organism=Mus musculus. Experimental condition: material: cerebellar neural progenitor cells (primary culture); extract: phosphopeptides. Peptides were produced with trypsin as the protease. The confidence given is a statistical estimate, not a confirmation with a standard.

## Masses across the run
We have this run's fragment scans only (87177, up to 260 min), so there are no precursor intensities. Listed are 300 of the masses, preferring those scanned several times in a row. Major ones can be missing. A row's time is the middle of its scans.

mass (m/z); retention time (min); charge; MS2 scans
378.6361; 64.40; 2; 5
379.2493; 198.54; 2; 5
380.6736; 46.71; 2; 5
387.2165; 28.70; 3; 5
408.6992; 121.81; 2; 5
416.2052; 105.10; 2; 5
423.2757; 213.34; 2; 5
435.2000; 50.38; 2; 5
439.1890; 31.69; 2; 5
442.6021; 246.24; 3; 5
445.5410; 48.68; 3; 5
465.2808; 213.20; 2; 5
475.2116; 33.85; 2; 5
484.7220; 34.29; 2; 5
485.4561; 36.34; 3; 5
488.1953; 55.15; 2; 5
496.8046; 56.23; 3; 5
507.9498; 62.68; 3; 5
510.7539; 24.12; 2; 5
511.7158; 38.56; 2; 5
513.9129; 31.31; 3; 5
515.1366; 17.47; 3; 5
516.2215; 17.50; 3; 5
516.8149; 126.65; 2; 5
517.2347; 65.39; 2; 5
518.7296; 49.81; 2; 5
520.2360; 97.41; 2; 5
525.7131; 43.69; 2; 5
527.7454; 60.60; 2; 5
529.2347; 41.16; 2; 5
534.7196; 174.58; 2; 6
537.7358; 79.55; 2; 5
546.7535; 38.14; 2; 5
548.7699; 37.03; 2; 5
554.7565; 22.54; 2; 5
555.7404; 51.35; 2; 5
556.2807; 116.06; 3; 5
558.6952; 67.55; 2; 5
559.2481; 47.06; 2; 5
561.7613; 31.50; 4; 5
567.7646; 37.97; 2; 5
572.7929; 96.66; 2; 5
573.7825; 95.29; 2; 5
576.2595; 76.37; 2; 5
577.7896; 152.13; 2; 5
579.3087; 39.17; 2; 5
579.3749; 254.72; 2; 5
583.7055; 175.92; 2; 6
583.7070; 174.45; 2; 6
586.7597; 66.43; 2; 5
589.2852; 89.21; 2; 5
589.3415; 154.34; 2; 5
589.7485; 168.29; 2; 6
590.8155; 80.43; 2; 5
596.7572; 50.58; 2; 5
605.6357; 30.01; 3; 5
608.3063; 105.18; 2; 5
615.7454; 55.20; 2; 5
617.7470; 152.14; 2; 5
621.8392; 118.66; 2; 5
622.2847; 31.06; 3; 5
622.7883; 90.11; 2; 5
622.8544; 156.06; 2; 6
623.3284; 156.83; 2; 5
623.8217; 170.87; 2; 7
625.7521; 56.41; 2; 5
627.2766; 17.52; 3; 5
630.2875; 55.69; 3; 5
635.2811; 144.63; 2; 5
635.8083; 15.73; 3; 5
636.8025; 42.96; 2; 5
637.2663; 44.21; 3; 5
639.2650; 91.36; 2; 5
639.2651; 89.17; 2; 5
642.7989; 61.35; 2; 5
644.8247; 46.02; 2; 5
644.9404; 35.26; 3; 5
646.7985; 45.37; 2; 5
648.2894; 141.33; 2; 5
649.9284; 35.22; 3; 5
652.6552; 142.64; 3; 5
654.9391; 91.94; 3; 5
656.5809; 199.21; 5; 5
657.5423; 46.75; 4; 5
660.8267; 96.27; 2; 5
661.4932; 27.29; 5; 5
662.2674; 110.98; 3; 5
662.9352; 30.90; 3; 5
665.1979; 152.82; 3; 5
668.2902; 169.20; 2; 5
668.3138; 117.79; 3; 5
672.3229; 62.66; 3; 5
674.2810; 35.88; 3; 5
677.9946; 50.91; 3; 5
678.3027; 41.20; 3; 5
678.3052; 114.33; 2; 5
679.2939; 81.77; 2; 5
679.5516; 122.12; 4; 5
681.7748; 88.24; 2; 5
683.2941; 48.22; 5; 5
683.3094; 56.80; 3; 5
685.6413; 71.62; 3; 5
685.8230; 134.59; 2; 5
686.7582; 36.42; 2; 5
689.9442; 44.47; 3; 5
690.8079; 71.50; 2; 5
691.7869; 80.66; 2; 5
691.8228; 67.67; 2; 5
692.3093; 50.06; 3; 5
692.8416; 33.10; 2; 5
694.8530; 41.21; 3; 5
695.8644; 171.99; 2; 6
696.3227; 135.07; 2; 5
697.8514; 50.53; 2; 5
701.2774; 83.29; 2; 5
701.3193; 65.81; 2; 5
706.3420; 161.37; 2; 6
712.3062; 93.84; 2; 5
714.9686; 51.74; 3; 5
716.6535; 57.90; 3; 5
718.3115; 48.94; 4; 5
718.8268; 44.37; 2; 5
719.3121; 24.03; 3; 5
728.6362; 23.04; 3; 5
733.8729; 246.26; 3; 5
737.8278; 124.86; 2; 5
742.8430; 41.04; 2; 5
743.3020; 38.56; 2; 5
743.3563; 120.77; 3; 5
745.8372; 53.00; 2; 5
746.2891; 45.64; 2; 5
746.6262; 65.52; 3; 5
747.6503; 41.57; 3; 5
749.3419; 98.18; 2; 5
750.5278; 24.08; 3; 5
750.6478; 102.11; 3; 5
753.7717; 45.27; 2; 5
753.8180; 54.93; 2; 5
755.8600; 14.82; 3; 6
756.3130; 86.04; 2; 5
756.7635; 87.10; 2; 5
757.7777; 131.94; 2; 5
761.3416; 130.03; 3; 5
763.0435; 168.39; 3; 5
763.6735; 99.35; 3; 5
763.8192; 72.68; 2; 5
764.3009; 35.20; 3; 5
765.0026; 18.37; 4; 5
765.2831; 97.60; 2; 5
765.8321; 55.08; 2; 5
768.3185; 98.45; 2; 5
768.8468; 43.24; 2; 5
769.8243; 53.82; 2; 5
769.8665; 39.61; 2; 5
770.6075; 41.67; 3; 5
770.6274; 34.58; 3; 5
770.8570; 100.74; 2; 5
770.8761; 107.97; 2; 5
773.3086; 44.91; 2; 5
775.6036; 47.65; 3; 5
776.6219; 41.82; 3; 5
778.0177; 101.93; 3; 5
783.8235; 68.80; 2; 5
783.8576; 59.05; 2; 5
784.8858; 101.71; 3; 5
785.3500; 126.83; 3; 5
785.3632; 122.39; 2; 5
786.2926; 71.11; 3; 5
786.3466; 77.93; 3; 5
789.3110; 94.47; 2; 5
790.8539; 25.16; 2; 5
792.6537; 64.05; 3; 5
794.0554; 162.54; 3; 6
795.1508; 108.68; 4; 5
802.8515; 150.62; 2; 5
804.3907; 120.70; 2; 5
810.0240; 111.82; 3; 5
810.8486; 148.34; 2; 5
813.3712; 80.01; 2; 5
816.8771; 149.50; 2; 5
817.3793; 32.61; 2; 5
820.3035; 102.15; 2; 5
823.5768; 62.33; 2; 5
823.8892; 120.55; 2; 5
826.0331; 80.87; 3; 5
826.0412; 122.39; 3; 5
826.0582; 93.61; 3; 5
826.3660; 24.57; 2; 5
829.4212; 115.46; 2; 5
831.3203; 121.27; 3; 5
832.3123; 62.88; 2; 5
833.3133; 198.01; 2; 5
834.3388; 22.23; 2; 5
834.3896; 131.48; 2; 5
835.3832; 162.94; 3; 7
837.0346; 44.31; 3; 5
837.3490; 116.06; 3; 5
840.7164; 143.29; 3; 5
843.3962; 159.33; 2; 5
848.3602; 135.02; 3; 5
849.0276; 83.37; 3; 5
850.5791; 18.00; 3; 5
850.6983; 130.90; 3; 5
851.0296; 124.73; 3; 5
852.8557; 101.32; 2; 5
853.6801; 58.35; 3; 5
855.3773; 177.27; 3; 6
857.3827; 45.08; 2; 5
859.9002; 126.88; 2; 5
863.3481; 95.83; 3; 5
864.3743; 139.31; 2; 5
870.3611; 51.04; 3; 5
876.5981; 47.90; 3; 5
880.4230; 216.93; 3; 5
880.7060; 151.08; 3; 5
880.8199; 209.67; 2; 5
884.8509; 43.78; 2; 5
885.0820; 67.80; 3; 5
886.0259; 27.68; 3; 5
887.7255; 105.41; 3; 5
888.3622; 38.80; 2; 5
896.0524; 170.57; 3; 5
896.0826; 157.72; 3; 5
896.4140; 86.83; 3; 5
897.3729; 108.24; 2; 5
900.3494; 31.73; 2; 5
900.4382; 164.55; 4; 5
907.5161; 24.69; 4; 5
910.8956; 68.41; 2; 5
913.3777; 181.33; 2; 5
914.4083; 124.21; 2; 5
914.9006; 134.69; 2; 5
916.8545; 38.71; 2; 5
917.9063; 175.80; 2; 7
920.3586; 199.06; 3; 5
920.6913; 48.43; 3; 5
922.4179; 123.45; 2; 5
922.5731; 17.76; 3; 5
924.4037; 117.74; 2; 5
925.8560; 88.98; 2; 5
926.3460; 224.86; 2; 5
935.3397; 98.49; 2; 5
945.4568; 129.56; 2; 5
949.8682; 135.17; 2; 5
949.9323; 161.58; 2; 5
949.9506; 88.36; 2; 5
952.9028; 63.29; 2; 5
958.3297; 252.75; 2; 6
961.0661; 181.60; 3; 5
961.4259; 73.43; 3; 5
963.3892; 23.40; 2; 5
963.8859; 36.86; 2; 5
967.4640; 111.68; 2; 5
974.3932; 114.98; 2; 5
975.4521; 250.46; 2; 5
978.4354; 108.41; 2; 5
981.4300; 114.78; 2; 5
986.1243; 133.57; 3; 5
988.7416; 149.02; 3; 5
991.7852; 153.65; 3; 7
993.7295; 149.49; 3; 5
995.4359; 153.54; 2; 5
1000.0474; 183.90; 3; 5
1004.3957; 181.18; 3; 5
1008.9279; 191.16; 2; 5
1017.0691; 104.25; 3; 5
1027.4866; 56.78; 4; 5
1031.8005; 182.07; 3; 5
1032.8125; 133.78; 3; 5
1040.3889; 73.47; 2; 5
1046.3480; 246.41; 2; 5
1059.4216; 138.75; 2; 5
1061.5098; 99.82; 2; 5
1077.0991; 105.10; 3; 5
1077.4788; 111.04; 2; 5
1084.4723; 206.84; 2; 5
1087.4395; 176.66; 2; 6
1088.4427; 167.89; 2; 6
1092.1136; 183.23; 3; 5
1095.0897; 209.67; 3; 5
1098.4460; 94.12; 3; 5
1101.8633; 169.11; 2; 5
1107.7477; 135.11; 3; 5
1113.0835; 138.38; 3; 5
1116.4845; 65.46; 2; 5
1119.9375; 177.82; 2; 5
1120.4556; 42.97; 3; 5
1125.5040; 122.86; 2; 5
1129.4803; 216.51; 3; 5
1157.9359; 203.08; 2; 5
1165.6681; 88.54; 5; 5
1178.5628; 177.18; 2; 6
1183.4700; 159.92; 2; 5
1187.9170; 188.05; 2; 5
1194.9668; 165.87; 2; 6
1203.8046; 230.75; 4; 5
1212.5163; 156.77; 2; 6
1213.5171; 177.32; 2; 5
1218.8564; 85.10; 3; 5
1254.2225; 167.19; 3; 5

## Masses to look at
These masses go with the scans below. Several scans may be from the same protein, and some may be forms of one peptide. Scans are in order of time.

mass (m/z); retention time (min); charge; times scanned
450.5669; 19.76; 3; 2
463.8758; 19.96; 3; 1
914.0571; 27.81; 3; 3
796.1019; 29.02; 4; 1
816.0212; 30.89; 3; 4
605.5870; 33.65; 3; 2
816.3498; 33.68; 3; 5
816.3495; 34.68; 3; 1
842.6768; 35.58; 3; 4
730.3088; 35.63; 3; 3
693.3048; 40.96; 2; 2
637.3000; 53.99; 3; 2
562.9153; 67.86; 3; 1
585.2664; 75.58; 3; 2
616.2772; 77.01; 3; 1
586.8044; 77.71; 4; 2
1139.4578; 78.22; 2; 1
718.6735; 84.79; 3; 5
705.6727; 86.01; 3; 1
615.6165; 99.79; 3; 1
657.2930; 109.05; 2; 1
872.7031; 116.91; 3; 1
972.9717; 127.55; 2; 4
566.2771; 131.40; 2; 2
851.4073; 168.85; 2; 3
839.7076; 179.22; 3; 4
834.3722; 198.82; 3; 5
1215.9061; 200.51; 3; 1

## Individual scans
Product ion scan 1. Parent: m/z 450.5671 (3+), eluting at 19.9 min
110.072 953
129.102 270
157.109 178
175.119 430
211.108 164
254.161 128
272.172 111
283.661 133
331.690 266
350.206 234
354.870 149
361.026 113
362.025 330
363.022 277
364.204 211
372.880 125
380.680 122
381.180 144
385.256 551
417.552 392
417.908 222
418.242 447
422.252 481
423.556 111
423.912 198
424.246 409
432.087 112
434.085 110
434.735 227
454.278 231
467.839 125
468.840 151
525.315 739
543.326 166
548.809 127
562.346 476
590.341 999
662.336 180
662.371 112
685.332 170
Ranking:
  RPPAPAHAS(+79.97)PIR [very strong, 99%]
Ions assigned: 110.072 Imm-H, 157.109 y1-H2O, 175.119 y1, 254.161 b2, 331.690 y6-H3PO4++, 364.204 b7++, 380.680 y6++, 385.256 y3, 417.908 p-H3PO4+++, 422.252 b4, 454.278 y4-H3PO4, 525.315 y5-H3PO4, 562.346 a6, 590.341 b6, 662.371 y6-H3PO4

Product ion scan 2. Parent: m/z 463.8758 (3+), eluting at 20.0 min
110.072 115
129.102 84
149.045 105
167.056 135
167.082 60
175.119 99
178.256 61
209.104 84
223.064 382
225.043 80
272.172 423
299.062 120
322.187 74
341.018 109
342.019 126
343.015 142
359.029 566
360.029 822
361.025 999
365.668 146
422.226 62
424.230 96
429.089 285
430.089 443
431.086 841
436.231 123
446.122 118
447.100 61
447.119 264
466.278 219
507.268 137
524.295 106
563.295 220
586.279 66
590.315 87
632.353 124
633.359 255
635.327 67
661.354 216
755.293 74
Ranking:
  AHLNAQAAC(+57.02)T(+79.97)PR [strong, 90%]
Ions assigned: 110.072 Imm-H, 175.119 y1, 209.104 b2, 272.172 y2, 322.187 b3, 436.231 b4, 507.268 b5, 586.279 y5-H3PO4, 635.327 b6, 755.293 y6

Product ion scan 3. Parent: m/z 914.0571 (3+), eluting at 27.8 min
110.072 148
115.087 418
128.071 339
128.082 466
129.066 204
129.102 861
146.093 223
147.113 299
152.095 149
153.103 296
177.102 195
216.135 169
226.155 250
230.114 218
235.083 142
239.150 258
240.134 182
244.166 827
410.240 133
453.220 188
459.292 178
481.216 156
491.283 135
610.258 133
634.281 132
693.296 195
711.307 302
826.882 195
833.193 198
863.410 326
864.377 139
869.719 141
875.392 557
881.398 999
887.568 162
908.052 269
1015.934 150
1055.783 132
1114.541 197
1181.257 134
Ranking:
  TQNHETPGKENC(+57.02)NSS(+79.97)IEENSGTVK [weak, 45%]
  TQNHETPGKENC(+57.02)NS(+79.97)SIEENSGTVK [weak, 40%]
The peaks do not settle the modification site.
Ions assigned under the best match: 110.072 Imm-H, 129.102 y1-H2O, 147.113 y1, 230.114 b2, 453.220 a4, 481.216 b4, 491.283 y5, 610.258 b5, 693.296 b6-H2O, 711.307 b6, 863.410 y8, 881.398 p-H3PO4+++, 908.052 p-H2O+++

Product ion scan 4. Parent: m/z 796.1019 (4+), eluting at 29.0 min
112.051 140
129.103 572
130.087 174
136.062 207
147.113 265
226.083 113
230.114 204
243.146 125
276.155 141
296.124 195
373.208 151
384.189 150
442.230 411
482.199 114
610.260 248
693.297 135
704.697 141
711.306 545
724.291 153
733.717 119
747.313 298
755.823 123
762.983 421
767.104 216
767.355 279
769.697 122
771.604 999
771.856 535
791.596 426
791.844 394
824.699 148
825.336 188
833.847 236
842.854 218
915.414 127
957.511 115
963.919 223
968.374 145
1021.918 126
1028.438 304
Ranking:
  TQNHETPGKENC(+57.02)NSSIEENSGTVKS(+79.97)PEK [strong, 85%]
Ions assigned: 129.103 y1-H2O, 130.087 y1-NH3, 147.113 y1, 230.114 b2, 276.155 y2, 373.208 y3, 384.189 y6++, 442.230 y4-H3PO4, 482.199 internal NHET, 610.260 b5, 693.297 b6-H2O, 711.306 b6, 747.313 b13-NH3++, 755.823 b13++, 771.604 p-H3PO4++++, 771.856 p-H3PO4++++ iso1, 791.596 p-H2O++++, 791.844 p-NH3++++, 833.847 b15-H2O++, 842.854 b15++, 963.919 b17++, 1021.918 y18-NH3++, 1028.438 b18++

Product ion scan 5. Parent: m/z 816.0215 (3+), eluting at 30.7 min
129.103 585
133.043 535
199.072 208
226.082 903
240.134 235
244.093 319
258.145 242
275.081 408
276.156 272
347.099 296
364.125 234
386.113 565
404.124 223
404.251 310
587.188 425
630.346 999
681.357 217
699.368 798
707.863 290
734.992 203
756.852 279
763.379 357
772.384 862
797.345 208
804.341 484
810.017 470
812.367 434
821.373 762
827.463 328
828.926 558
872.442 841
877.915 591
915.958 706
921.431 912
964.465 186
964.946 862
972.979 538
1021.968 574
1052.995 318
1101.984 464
Ranking:
  ENC(+57.02)NSSIEENSGTVKS(+79.97)PEKEK [very strong, 99%]
Ions assigned: 129.103 y1-H2O, 133.043 Imm-C(cam), 226.082 b2-H2O, 244.093 b2, 258.145 y2-H2O, 275.081 internal NC(+57.02), 276.156 y2, 386.113 b3-H2O, 404.124 b3, 404.251 y3, 587.188 b5-H2O, 630.346 y5, 699.368 y6-H3PO4, 707.863 y13-H3PO4++, 734.992 y19+++, 756.852 y13++, 772.384 y14-H3PO4++, 797.345 y6, 810.017 p-H2O+++, 812.367 y14-H2O++, 821.373 y14++, 827.463 y7-H3PO4, 828.926 y15-H3PO4++, 872.442 y16-H3PO4++, 877.915 y15++, 915.958 y17-H3PO4++, 921.431 y16++, 964.946 y17++, 972.979 y18-H3PO4++, 1021.968 y18++, 1052.995 y19-H3PO4++, 1101.984 y19++

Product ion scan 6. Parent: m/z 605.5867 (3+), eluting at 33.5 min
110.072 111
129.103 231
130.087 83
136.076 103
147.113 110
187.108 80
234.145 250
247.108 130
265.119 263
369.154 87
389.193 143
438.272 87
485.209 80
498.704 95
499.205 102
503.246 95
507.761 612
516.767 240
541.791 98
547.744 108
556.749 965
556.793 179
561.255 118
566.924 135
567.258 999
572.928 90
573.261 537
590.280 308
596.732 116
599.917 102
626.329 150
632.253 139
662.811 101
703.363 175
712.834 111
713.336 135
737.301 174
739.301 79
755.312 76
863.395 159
Ranking:
  EYTHSHVC(+57.02)ISAS(+79.97)ESK [moderate, 70%]
  EYTHSHVC(+57.02)IS(+79.97)ASESK [very weak, 25%]
The peaks do not settle the modification site.
Ions assigned under the best match: 110.072 Imm-H, 129.103 y1-H2O, 130.087 y1-NH3, 136.076 Imm-Y, 147.113 y1, 234.145 y2, 265.119 a2, 369.154 b6-H2O++, 498.704 b8-H2O++, 499.205 b8-H2O++ iso1, 503.246 y5-H3PO4, 572.928 p-H3PO4+++, 590.280 y6-H3PO4, 599.917 p-NH3+++, 703.363 y7-H3PO4, 712.834 y13-H3PO4++, 713.336 y13-H3PO4++ iso1, 737.301 b6-H2O, 755.312 b6, 863.395 y8-H3PO4

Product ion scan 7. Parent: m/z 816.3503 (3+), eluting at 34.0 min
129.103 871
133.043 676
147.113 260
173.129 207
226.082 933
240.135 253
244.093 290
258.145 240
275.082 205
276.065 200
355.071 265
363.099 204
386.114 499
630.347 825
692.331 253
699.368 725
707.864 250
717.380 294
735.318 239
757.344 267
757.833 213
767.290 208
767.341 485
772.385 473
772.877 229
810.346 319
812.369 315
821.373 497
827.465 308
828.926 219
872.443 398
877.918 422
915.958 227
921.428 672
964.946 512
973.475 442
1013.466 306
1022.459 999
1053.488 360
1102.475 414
Compared with scan 5, this peptide measures about 0.99 Da heavier. Recurring here: that scan's b2, y5, y14++, y15++, y16++ and y17++. Shifted by that mass, divided by the ion's charge: that scan's y18++ to 1022.459, y19++ to 1102.475, y19+++ to 735.318.
Ranking:
  ENC(+57.02)N(+0.98)SSIEENS(+79.97)GTVKSPEKEK [strong, 90%]
Ions assigned: 129.103 y1-H2O, 133.043 Imm-C(cam), 147.113 y1, 226.082 b2-H2O, 244.093 b2, 258.145 y2-H2O, 275.082 internal NC(+57.02), 276.065 internal C(+57.02)N(+0.98), 363.099 internal C(+57.02)N(+0.98)S, 386.114 b3-H2O, 630.347 y5, 692.331 y12++, 699.368 y6-H2O, 707.864 y13-H3PO4++, 717.380 y6, 735.318 y19+++, 772.385 y14-H3PO4++, 810.346 p-H2O+++, 812.369 y14-H2O++, 821.373 y14++, 827.465 y7-H2O, 828.926 y15-H3PO4++, 872.443 y16-H3PO4++, 877.918 y15++, 915.958 y17-H3PO4++, 921.428 y16++, 964.946 y17++, 973.475 y18-H3PO4++, 1022.459 y18++, 1053.488 y19-H3PO4++, 1102.475 y19++

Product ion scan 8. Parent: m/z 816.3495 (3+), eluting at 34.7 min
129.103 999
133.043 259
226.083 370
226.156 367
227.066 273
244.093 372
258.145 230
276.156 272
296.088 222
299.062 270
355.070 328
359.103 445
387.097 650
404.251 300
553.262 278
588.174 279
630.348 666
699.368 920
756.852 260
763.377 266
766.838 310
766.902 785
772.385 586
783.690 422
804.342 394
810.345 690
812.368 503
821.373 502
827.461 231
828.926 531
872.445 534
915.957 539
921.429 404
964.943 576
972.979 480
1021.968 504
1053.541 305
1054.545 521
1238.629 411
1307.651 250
Ranking:
  ENC(+57.02)NSSIEENSGTVKS(+79.97)PEKEK at M+1 [strong, 90%]
Ions assigned: 129.103 y1-H2O, 133.043 Imm-C(cam), 226.083 b2-H2O, 227.066 b2-NH3, 244.093 b2, 258.145 y2-H2O, 276.156 y2, 387.097 b3-NH3, 404.251 y3, 588.174 b5-NH3, 630.348 y5, 699.368 y6-H3PO4, 756.852 y13++, 772.385 y14-H3PO4++, 810.345 p-NH3+++, 812.368 y14-H2O++, 821.373 y14++, 827.461 y7-H3PO4, 828.926 y15-H3PO4++, 872.445 y16-H3PO4++, 915.957 y17-H3PO4++, 921.429 y16++, 964.943 y17++, 972.979 y18-H3PO4++, 1021.968 y18++

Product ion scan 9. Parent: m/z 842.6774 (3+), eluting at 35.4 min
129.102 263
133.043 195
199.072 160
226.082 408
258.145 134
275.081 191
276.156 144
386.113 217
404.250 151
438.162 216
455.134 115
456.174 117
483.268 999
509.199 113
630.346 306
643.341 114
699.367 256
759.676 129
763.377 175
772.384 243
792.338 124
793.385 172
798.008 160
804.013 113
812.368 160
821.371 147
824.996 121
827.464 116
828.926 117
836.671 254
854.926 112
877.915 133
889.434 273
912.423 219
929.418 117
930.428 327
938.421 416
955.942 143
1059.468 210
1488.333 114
Against scan 5, the neutral mass is about 79.97 Da heavier. Shared peaks include that scan's y2, y3, y5, y14++ and y15++.
Ranking:
  ENC(+57.02)NSS(+79.97)IEENSGTVKS(+79.97)PEKEK [strong, 85%]
  ENC(+57.02)NS(+79.97)SIEENSGTVKS(+79.97)PEKEK [very weak, 10%]
The peaks do not settle the modification site.
Ions assigned under the best match: 129.102 y1-H2O, 133.043 Imm-C(cam), 226.082 b2-H2O, 258.145 y2-H2O, 276.156 y2, 386.113 b3-H2O, 404.250 y3, 630.346 y5, 643.341 y12-H3PO4++, 699.367 y6-H3PO4, 772.384 y14-H3PO4++, 812.368 y14-H2O++, 821.371 y14++, 827.464 y7-H3PO4, 828.926 y15-H3PO4++, 836.671 p-H2O+++, 877.915 y15++, 912.423 y16-H3PO4++, 955.942 y17-H3PO4++

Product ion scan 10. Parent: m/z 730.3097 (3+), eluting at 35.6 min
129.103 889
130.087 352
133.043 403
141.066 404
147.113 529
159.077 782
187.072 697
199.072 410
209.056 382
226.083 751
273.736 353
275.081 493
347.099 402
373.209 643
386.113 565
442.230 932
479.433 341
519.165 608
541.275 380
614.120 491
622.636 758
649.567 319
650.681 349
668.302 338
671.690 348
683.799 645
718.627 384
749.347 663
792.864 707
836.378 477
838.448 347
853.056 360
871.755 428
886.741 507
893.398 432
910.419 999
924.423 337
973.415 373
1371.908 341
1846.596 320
Compared with scan 5, the neutral mass is about 257.14 Da lighter. Moved by the same mass, divided by the ion's charge: that scan's y3 to 147.113 (y1 here), y5 to 373.209 (y3 here), y15++ to 749.347 (y13++ here), y16++ to 792.864 (y14++ here), y17++ to 836.378 (y15++ here).
Ranking:
  ENC(+57.02)NSSIEENSGTVKS(+79.97)PEK [very strong, 99%]
Ions assigned: 129.103 y1-H2O, 130.087 y1-NH3, 133.043 Imm-C(cam), 147.113 y1, 226.083 b2-H2O, 373.209 y3, 386.113 b3-H2O, 442.230 y4-H3PO4, 668.302 y5, 683.799 y12-H2O++, 749.347 y13++, 792.864 y14++, 836.378 y15++, 893.398 y16++, 924.423 y17-H3PO4++, 973.415 y17++

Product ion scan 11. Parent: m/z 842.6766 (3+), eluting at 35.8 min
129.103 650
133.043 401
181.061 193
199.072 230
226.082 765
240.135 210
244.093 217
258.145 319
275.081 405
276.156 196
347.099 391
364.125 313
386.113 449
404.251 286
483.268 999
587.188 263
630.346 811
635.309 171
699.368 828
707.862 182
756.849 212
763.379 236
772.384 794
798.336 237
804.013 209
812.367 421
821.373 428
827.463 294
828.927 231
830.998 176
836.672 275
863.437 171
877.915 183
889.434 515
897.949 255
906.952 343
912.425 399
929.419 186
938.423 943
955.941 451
The same precursor as scan 9 and at about the same time. Shared peaks include scan 9's y2, y3, y5, y14++ and y15++.
Ranking:
  ENC(+57.02)NSS(+79.97)IEENSGTVKS(+79.97)PEKEK [strong, 85%]
  ENC(+57.02)NS(+79.97)SIEENSGTVKS(+79.97)PEKEK [very weak, 10%]
The peaks do not settle the modification site.
Ions assigned under the best match: 129.103 y1-H2O, 133.043 Imm-C(cam), 226.082 b2-H2O, 244.093 b2, 258.145 y2-H2O, 275.081 internal NC(+57.02), 276.156 y2, 386.113 b3-H2O, 404.251 y3, 587.188 b5-H2O, 630.346 y5, 635.309 y11++, 699.368 y6-H3PO4, 707.862 y13-H3PO4++, 756.849 y13++, 772.384 y14-H3PO4++, 812.367 y14-H2O++, 821.373 y14++, 827.463 y7-H3PO4, 828.927 y15-H3PO4++, 836.672 p-H2O+++, 877.915 y15++, 912.425 y16-H3PO4++, 955.941 y17-H3PO4++

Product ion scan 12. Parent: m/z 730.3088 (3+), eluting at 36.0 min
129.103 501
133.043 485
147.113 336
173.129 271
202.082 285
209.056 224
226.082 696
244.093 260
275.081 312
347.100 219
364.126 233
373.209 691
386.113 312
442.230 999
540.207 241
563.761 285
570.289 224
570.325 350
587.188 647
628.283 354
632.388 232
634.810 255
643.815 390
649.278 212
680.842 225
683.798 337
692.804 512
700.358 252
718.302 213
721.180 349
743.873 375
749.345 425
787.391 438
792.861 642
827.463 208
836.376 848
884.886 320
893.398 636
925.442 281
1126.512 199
The same precursor as scan 10 and at about the same time. Recurring here: that scan's y1, y3, y13++, y14++, y15++ and y16++.
Ranking:
  ENC(+57.02)NSSIEENSGTVKS(+79.97)PEK [very strong, 99%]
Ions assigned: 129.103 y1-H2O, 133.043 Imm-C(cam), 147.113 y1, 202.082 internal NS, 226.082 b2-H2O, 244.093 b2, 275.081 internal NC(+57.02), 373.209 y3, 386.113 b3-H2O, 442.230 y4-H3PO4, 540.207 y4, 563.761 y10++, 570.325 y5-H3PO4, 587.188 b5-H2O, 628.283 y11++, 643.815 y12-H3PO4++, 649.278 y17+++, 683.798 y12-H2O++, 692.804 y12++, 700.358 y13-H3PO4++, 743.873 y14-H3PO4++, 749.345 y13++, 787.391 y15-H3PO4++, 792.861 y14++, 827.463 y8-H3PO4, 836.376 y15++, 884.886 y16-NH3++, 893.398 y16++, 925.442 y8, 1126.512 y10

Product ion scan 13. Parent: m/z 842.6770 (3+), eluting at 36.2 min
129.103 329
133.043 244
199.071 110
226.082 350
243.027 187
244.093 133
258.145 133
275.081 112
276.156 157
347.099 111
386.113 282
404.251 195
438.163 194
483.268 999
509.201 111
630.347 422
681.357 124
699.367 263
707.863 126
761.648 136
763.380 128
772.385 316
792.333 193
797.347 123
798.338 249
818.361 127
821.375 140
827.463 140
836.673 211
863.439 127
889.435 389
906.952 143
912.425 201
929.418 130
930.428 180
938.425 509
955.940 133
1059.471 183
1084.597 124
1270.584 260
Same precursor as scan 11 and at about the same time. Recurring here: that scan's b2, y2, y3, y5 and y14++.
Ranking:
  ENC(+57.02)NSS(+79.97)IEENSGTVKS(+79.97)PEKEK [strong, 85%]
  ENC(+57.02)NS(+79.97)SIEENSGTVKS(+79.97)PEKEK [very weak, 10%]
The peaks do not settle the modification site.
Ions assigned under the best match: 129.103 y1-H2O, 133.043 Imm-C(cam), 226.082 b2-H2O, 244.093 b2, 258.145 y2-H2O, 276.156 y2, 386.113 b3-H2O, 404.251 y3, 630.347 y5, 699.367 y6-H3PO4, 707.863 y13-H3PO4++, 761.648 y19+++, 772.385 y14-H3PO4++, 797.347 y6, 821.375 y14++, 827.463 y7-H3PO4, 836.673 p-H2O+++, 912.425 y16-H3PO4++, 955.940 y17-H3PO4++, 1084.597 y10-H3PO4

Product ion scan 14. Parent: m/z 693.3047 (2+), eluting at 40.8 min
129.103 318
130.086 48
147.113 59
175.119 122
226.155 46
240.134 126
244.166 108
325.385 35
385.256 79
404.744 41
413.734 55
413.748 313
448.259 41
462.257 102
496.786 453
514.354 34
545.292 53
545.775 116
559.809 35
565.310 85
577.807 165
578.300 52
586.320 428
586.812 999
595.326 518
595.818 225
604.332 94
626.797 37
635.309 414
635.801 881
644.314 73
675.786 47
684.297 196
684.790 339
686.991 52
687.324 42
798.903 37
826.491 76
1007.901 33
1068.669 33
Ranking: no confident match

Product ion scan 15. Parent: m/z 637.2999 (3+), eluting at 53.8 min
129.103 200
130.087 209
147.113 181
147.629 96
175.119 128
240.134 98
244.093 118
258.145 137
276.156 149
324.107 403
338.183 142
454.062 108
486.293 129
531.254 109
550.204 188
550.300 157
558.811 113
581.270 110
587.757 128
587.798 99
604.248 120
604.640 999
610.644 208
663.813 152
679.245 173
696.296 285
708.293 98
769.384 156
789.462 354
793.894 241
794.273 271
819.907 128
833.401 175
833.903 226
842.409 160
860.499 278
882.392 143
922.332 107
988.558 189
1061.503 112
Ranking:
  RS(+79.97)PEEDQQAFRPLEK [very strong, 99%]
Ions assigned: 129.103 y1-H2O, 130.087 y1-NH3, 147.113 y1, 244.093 internal DQ, 258.145 y2-H2O, 276.156 y2, 324.107 b2, 486.293 y4, 550.204 b4, 550.300 y9-NH3++, 558.811 y9++, 581.270 b5-H3PO4, 604.640 p-H3PO4+++, 663.813 b11-H3PO4++, 679.245 b5, 696.296 b6-H3PO4, 789.462 y6, 793.894 y13++, 794.273 b6, 833.401 b14-H3PO4++, 833.903 b14-H3PO4++ iso1, 860.499 y7, 882.392 b14++, 922.332 b7, 988.558 y8

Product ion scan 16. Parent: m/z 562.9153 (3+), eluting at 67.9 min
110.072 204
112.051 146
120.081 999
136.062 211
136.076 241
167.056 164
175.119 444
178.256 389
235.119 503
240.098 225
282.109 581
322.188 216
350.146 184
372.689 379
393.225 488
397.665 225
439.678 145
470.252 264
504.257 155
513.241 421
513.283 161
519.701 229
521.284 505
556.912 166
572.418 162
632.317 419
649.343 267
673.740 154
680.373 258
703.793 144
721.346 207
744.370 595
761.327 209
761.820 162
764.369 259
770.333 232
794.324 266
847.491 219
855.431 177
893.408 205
Ranking:
  FPRS(+79.97)PEEDQQAFR [very strong, 99%]
Ions assigned: 120.081 Imm-F, 175.119 y1, 322.188 y2, 393.225 y3, 397.665 b6++, 470.252 b4-H3PO4, 504.257 y4-NH3, 519.701 b8++, 521.284 y4, 556.912 p-H2O+++, 632.317 y5-NH3, 649.343 y5, 721.346 y12-H3PO4++, 761.327 y12-H2O++, 761.820 y12-NH3++, 764.369 y6, 770.333 y12++, 794.324 b6, 893.408 y7

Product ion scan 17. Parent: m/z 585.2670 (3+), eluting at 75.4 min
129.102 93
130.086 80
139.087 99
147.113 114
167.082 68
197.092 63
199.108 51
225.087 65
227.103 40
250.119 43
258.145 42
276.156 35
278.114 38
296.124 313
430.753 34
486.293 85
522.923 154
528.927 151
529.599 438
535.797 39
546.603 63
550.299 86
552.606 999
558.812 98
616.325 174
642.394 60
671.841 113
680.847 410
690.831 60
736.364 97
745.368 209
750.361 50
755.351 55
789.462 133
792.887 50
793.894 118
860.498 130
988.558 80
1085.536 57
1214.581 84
Against scan 15, this peptide measures about 156.10 Da lighter. The peaks in common include that scan's y1, y2, y4, y6, y7, y8, y9++ and y13++.
Ranking:
  S(+79.97)PEEDQQAFRPLEK [very strong, 99%]
Ions assigned: 129.102 y1-H2O, 130.086 y1-NH3, 147.113 y1, 167.082 b2-H3PO4, 199.108 internal PE-CO, 227.103 internal PE, 258.145 y2-H2O, 276.156 y2, 296.124 b3-H3PO4, 430.753 y7++, 486.293 y4, 529.599 y13+++, 550.299 y9-NH3++, 552.606 p-H3PO4+++, 558.812 y9++, 616.325 y10++, 642.394 y5, 671.841 y11-H2O++, 680.847 y11++, 690.831 b12-H3PO4++, 736.364 y12-H2O++, 745.368 y12++, 755.351 b13-H3PO4++, 789.462 y6, 793.894 y13++, 860.498 y7, 988.558 y8

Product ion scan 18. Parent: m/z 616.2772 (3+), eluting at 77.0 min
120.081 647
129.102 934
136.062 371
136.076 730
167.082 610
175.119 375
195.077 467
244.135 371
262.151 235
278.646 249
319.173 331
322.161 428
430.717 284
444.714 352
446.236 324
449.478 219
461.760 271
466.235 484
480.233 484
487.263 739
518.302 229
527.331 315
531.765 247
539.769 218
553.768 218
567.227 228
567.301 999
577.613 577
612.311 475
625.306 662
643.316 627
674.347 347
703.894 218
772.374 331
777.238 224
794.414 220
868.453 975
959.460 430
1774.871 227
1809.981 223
Ranking:
  DKDREPFAFSS(+79.97)PASGR [strong, 90%]
Ions assigned: 120.081 Imm-F, 175.119 y1, 244.135 y5++, 278.646 y6-H3PO4++, 319.173 y3, 322.161 y7-H3PO4++, 444.714 b7++, 480.233 b8++, 487.263 y5, 553.768 b9++, 643.316 y7-H3PO4, 959.460 b8

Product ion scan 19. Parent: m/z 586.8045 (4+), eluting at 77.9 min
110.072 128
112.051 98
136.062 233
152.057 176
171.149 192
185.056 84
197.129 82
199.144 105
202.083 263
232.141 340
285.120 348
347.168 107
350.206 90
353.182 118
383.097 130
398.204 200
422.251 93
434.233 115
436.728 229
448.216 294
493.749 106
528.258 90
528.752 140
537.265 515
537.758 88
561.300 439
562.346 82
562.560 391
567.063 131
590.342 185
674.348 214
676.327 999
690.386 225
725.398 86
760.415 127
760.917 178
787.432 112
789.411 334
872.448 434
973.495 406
Ranking:
  RPPAPAHAS(+79.97)PIRAPEVEELAR [weak, 60%]
Ions assigned: 110.072 Imm-H, 422.251 b4, 434.233 b9-H3PO4++, 562.346 a6, 590.342 b6, 690.386 y12++, 760.415 y14-H3PO4++, 760.917 y14-H3PO4++ iso1

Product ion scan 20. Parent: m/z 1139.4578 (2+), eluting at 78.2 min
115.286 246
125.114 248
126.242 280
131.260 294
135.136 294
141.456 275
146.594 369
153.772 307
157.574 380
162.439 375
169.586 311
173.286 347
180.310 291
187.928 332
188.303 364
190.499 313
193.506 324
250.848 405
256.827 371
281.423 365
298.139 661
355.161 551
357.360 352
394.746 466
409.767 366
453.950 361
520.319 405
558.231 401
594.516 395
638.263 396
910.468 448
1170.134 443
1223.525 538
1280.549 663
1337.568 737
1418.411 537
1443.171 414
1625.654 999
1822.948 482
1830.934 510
Ranking:
  S(+79.97)LDGLSGAC(+57.02)GGGGSSSSGETGAGGGR [weak, 60%]
Ions assigned: 298.139 b3-H3PO4, 355.161 b4-H3PO4, 1223.525 y15, 1280.549 y16, 1337.568 y17, 1625.654 y20

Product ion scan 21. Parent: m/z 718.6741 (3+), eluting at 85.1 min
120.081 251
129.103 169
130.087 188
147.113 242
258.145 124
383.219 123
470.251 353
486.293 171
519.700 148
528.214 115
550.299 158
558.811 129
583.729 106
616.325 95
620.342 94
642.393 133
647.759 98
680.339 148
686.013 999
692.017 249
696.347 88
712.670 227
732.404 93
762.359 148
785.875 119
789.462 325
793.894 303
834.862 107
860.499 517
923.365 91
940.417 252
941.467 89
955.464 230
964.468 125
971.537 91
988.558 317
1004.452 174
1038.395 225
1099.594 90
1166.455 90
Against scan 15, this peptide measures about 244.12 Da heavier. The peaks in common include scan 15's y1, y4, y6, y7, y8, y9++ and y13++. Shifted by that mass, divided by the ion's charge: scan 15's b5 to 923.365 (b7 here), b6 to 1038.395 (b8 here), b7 to 1166.455 (b9 here), b14++ to 1004.452 (b16++ here).
Ranking:
  FPRS(+79.97)PEEDQQAFRPLEK [very strong, 99%]
Ions assigned: 120.081 Imm-F, 129.103 y1-H2O, 130.087 y1-NH3, 147.113 y1, 258.145 y2-H2O, 383.219 b3-H2O, 470.251 b4-H3PO4, 486.293 y4, 519.700 b8++, 550.299 y9-NH3++, 558.811 y9++, 583.729 b9++, 616.325 y10++, 642.393 y5, 647.759 b10++, 686.013 p-H3PO4+++, 696.347 b6-H3PO4, 712.670 p-H2O+++, 785.875 b13-H3PO4++, 789.462 y6, 793.894 y13++, 834.862 b13++, 860.499 y7, 923.365 b7, 940.417 b8-H3PO4, 955.464 b16-H3PO4++, 971.537 y8-NH3, 988.558 y8, 1004.452 b16++, 1038.395 b8, 1099.594 y9-NH3, 1166.455 b9

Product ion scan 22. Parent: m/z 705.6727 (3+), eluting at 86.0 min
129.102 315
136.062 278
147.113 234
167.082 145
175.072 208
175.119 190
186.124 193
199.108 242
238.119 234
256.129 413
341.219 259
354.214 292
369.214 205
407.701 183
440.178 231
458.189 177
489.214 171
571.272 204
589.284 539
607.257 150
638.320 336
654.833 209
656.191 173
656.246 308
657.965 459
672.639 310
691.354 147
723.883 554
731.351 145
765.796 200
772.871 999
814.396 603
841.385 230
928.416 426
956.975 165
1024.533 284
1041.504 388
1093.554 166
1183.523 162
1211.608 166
Ranking:
  DSPSAIPAGKS(+79.97)PLPQPSEEK [strong, 90%]
Ions assigned: 129.102 y1-H2O, 147.113 y1, 175.072 a2, 186.124 internal GK, 238.119 internal PSA-H2O, 256.129 internal PSA, 354.214 internal PAGK, 369.214 internal PSAI, 407.701 y7++, 440.178 b5-H2O, 458.189 b5, 571.272 b6, 589.284 y5, 638.320 y18+++, 723.883 y14-H3PO4++, 772.871 y14++, 814.396 y7, 956.975 y18++, 1024.533 y9, 1093.554 y10-H3PO4

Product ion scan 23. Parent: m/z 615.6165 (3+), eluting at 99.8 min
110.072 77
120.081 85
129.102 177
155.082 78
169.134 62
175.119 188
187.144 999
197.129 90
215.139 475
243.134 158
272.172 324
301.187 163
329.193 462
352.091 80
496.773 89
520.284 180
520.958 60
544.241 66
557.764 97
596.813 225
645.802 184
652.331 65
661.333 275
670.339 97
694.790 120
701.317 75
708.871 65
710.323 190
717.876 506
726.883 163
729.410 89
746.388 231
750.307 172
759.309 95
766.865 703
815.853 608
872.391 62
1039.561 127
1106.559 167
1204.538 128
Ranking:
  TLLEAENS(+79.97)RLQT(+79.97)PGR [strong, 90%]
Ions assigned: 155.082 internal PG, 175.119 y1, 187.144 a2, 197.129 b2-H2O, 215.139 b2, 243.134 internal LE, 329.193 y3, 544.241 y13+++, 645.802 y11-H3PO4++, 694.790 y11++, 710.323 y12-H3PO4++, 750.307 b12-NH3++, 759.309 y12++, 766.865 y13-H3PO4++, 815.853 y13++, 872.391 y14++

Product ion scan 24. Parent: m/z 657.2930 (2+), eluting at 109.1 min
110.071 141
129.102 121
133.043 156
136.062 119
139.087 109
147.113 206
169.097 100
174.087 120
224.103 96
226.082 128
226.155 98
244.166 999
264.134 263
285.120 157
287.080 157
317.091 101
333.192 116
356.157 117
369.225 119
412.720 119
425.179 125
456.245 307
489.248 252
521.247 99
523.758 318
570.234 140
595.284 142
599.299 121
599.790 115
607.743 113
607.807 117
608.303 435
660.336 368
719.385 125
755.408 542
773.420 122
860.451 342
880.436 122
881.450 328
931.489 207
Ranking:
  SS(+79.97)QASLGFPDPK [weak, 50%]
  S(+79.97)SQASLGFPDPK [weak, 45%]
The peaks do not settle the modification site.
Ions assigned under the best match: 129.102 y1-H2O, 147.113 y1, 226.155 y2-H2O, 244.166 y2, 285.120 b3-H3PO4, 356.157 b4-H3PO4, 456.245 y4, 608.303 p-H3PO4++, 660.336 y6, 755.408 y7-H2O, 773.420 y7, 860.451 y8, 931.489 y9

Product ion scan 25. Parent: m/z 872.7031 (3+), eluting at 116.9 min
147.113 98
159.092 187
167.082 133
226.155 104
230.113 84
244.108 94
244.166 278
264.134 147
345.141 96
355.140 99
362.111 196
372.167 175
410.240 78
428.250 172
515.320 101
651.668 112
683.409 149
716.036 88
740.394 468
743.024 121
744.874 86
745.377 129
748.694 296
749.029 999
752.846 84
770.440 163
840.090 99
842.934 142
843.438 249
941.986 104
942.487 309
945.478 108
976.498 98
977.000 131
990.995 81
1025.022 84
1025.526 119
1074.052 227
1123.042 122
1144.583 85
Ranking:
  TQDPSS(+79.97)PC(+57.02)TTPS(+79.97)PTTQSPAPSAIK [very weak, 15%]
  TQDPSSPC(+57.02)TT(+79.97)PS(+79.97)PTTQSPAPSAIK [very weak, 10%]
  TQDPSS(+79.97)PC(+57.02)TT(+79.97)PSPTTQSPAPSAIK [very weak, 10%]
  TQDPSSPC(+57.02)TTPS(+79.97)PTT(+79.97)QSPAPSAIK [very weak, 5%]
The peaks do not settle the modification site.
Ions assigned under the best match: 147.113 y1, 230.113 b2, 345.141 b3, 515.320 y5, 683.409 y7, 770.440 y8

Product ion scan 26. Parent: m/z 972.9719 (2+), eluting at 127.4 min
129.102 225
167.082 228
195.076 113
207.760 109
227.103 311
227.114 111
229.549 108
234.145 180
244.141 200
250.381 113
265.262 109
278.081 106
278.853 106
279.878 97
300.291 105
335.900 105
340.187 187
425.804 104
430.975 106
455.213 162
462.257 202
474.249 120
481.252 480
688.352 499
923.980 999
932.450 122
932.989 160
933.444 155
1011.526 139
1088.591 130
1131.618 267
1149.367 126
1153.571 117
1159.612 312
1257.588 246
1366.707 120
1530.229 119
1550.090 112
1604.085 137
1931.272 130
Ranking:
  SRPAS(+79.97)PEPELLPELDSK [strong, 90%]
Ions assigned: 129.102 y1-H2O, 227.103 internal PE, 227.114 b2-NH3, 234.145 y2, 244.141 b2, 340.187 internal PEL, 455.213 internal PELD, 462.257 y4, 481.252 b5-H3PO4, 688.352 y6, 923.980 p-H3PO4++, 933.444 b9-H3PO4, 1159.612 b11-H3PO4, 1257.588 b11, 1366.707 y12

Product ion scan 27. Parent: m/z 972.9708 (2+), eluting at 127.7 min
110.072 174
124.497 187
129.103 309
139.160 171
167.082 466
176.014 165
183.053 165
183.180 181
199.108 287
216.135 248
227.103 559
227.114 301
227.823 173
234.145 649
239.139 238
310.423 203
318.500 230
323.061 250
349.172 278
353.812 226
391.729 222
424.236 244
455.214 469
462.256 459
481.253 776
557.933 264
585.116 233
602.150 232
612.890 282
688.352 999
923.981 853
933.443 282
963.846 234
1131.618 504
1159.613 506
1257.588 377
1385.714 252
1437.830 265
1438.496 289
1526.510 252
Same precursor as scan 26 and at about the same time. Recurring here: that scan's b11, y2, y4 and y6.
Ranking:
  SRPAS(+79.97)PEPELLPELDSK [strong, 85%]
  S(+79.97)RPASPEPELLPELDSK [very weak, 5%]
The peaks do not settle the modification site.
Ions assigned under the best match: 129.103 y1-H2O, 199.108 internal PE-CO, 216.135 y2-H2O, 227.103 internal PE, 227.114 b2-NH3, 234.145 y2, 349.172 y3, 455.214 internal PELD, 462.256 y4, 481.253 b5-H3PO4, 688.352 y6, 923.981 p-H3PO4++, 933.443 b9-H3PO4, 1159.613 b11-H3PO4, 1257.588 b11, 1385.714 b13-H3PO4

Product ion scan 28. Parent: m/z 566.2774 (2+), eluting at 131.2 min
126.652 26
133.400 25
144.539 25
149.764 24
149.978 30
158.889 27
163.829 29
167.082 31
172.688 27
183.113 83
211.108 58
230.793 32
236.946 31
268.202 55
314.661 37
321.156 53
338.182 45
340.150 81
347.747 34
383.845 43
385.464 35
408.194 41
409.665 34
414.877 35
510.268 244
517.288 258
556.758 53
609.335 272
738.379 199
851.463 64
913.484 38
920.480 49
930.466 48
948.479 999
Ranking:
  LS(+79.97)LEVATYR [very strong, 99%]
Ions assigned: 183.113 b2-H3PO4, 321.156 y2-NH3, 338.182 y2, 510.268 y4, 517.288 p-H3PO4++, 609.335 y5, 738.379 y6, 851.463 y7, 920.480 y8-H3PO4

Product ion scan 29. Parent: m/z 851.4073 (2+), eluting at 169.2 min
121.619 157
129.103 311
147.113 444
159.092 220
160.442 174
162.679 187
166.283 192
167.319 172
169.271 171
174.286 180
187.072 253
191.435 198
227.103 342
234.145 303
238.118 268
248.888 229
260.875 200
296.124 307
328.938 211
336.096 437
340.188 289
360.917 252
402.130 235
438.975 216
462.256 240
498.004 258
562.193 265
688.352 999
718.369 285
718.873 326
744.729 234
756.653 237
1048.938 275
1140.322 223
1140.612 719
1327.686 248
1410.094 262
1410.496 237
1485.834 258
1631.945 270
Compared with scan 27, this peptide measures about 243.13 Da lighter. The peaks in common include that scan's y2, y4 and y6.
Ranking:
  PAS(+79.97)PEPELLPELDSK [very strong, 99%]
Ions assigned: 129.103 y1-H2O, 147.113 y1, 234.145 y2, 238.118 b3-H3PO4, 336.096 b3, 340.188 internal PEL, 462.256 y4, 562.193 b5, 688.352 y6, 718.369 y13-H3PO4++, 718.873 y13-H3PO4++ iso1, 1140.612 y10

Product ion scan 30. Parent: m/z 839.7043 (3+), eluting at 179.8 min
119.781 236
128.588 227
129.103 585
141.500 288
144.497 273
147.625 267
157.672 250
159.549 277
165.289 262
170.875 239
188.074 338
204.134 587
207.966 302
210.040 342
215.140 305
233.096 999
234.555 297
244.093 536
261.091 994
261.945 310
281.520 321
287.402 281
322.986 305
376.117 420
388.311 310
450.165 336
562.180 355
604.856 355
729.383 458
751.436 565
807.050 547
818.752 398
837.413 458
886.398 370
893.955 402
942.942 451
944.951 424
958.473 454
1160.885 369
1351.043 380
Ranking:
  MEDQELM(+15.99)S(+79.97)PEHTLETVSFLGK [strong, 85%]
Ions assigned: 129.103 y1-H2O, 204.134 y2, 215.140 internal TL, 233.096 a2, 244.093 internal DQ, 261.091 b2, 376.117 b3, 729.383 y13++, 751.436 y7, 807.050 p-H3PO4+++, 837.413 y15-H3PO4++, 886.398 y15++, 893.955 y16-H3PO4++, 942.942 y16++, 958.473 y17-H3PO4++

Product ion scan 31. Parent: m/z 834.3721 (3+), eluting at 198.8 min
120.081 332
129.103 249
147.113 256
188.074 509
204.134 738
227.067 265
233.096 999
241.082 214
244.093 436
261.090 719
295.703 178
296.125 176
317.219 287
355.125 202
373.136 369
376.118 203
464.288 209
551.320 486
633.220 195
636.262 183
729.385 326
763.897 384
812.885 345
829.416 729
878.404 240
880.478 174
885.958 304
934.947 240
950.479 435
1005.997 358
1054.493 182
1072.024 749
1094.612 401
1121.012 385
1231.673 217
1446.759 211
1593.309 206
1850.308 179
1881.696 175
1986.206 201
Against scan 30, this peptide measures about 16.00 Da lighter. The peaks in common include scan 30's b2, b3, y2 and y13++. Moved by the same mass, divided by the ion's charge: that scan's y15++ to 878.404, y16++ to 934.947.
Ranking:
  MEDQELMS(+79.97)PEHTLETVSFLGK [very strong, 99%]
Ions assigned: 120.081 Imm-F, 129.103 y1-H2O, 147.113 y1, 204.134 y2, 233.096 a2, 244.093 internal DQ, 261.090 b2, 317.219 y3, 355.125 internal EDQ-H2O, 373.136 internal EDQ, 376.118 b3, 464.288 y4, 551.320 y5, 633.220 b5, 729.385 y13++, 763.897 y14-H3PO4++, 812.885 y14++, 829.416 y15-H3PO4++, 878.404 y15++, 880.478 y8, 885.958 y16-H3PO4++, 934.947 y16++, 950.479 y17-H3PO4++, 1054.493 y18-H2O++, 1072.024 y19-H3PO4++, 1094.612 y10, 1121.012 y19++, 1231.673 y11

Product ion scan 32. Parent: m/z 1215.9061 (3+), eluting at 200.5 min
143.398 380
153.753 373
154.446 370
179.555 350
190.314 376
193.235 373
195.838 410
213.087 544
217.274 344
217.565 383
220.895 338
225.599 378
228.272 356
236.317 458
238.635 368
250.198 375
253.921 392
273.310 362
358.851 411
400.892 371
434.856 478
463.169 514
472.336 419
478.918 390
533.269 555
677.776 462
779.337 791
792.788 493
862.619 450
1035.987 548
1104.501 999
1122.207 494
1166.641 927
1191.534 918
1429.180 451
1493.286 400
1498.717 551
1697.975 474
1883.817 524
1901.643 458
Ranking:
  LAALKDEPQTVPDVPSFGDS(+79.97)PPLSPIDMDTQER [weak, 45%]
  LAALKDEPQTVPDVPS(+79.97)FGDSPPLSPIDMDTQER [very weak, 15%]
The peaks do not settle the modification site.
Ions assigned under the best match: 533.269 y4, 779.337 y6, 1035.987 y19-H3PO4++, 1104.501 y9, 1166.641 b11, 1191.534 y10, 1498.717 y13

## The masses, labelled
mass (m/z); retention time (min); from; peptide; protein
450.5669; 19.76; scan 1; RPPAPAHAS(+79.97)PIR; Nes
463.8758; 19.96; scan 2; AHLNAQAAC(+57.02)T(+79.97)PR; Nes
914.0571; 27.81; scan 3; TQNHETPGKENC(+57.02)NSS(+79.97)IEENSGTVK (site uncertain); Nes
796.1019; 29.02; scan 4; TQNHETPGKENC(+57.02)NSSIEENSGTVKS(+79.97)PEK; Nes
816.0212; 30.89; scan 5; ENC(+57.02)NSSIEENSGTVKS(+79.97)PEKEK; Nes
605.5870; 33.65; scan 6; EYTHSHVC(+57.02)ISAS(+79.97)ESK (site uncertain); Kif1a
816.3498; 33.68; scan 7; ENC(+57.02)N(+0.98)SSIEENS(+79.97)GTVKSPEKEK; Nes
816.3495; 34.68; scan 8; ENC(+57.02)NSSIEENSGTVKS(+79.97)PEKEK at M+1; Nes
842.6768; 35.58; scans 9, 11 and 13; ENC(+57.02)NSS(+79.97)IEENSGTVKS(+79.97)PEKEK (site uncertain); Nes
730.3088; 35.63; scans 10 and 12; ENC(+57.02)NSSIEENSGTVKS(+79.97)PEK; Nes
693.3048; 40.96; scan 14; not assigned; -
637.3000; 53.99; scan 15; RS(+79.97)PEEDQQAFRPLEK; Nes
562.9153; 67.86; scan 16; FPRS(+79.97)PEEDQQAFR; Nes
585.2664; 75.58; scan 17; S(+79.97)PEEDQQAFRPLEK; Nes
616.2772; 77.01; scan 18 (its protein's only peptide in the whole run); DKDREPFAFSS(+79.97)PASGR; Taf2 (rests on one peptide)
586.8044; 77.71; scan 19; RPPAPAHAS(+79.97)PIRAPEVEELAR (uncertain); Nes, if the peptide is right
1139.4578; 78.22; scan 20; S(+79.97)LDGLSGAC(+57.02)GGGGSSSSGETGAGGGR (uncertain); Borcs6, if the peptide is right
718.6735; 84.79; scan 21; FPRS(+79.97)PEEDQQAFRPLEK; Nes
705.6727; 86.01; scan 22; DSPSAIPAGKS(+79.97)PLPQPSEEK; Chaf1b
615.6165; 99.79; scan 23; TLLEAENS(+79.97)RLQT(+79.97)PGR; Nes
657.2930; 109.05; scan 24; SS(+79.97)QASLGFPDPK (site uncertain); Nes
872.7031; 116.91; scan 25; TQDPSS(+79.97)PC(+57.02)TTPS(+79.97)PTTQSPAPSAIK (only a guess); Chaf1b, if the peptide is right
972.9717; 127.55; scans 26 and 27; SRPAS(+79.97)PEPELLPELDSK; Kif1a
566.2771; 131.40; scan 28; LS(+79.97)LEVATYR; Nes (or a close relative)
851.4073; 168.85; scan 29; PAS(+79.97)PEPELLPELDSK; Kif1a
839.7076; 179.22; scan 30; MEDQELM(+15.99)S(+79.97)PEHTLETVSFLGK; Nes
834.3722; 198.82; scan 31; MEDQELMS(+79.97)PEHTLETVSFLGK; Nes
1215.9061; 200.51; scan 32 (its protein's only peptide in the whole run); LAALKDEPQTVPDVPSFGDS(+79.97)PPLSPIDMDTQER (only a guess); Jund, if the peptide is right (rests on one peptide)

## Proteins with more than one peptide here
- Scans 1, 2, 3, 4, 5, 7, 8, 9, 10, 11, 12, 13, 15, 16, 17, 21, 23, 24, 28, 30 and 31: 14 peptides of Nestin (Nes, Q6P5H2). These scans cover residues 149-172, 296-331, 551-580, 616-636 and 685-701 of its 1864 residues. 1 of the peptides could also come from a close relative. Scan 19 may belong here too.
- Scans 6, 26, 27 and 29: 3 peptides of Kinesin-like protein KIF1A (Kif1a, P33173). These scans cover residues 1471-1485 and 1533-1549 of its 1695 residues.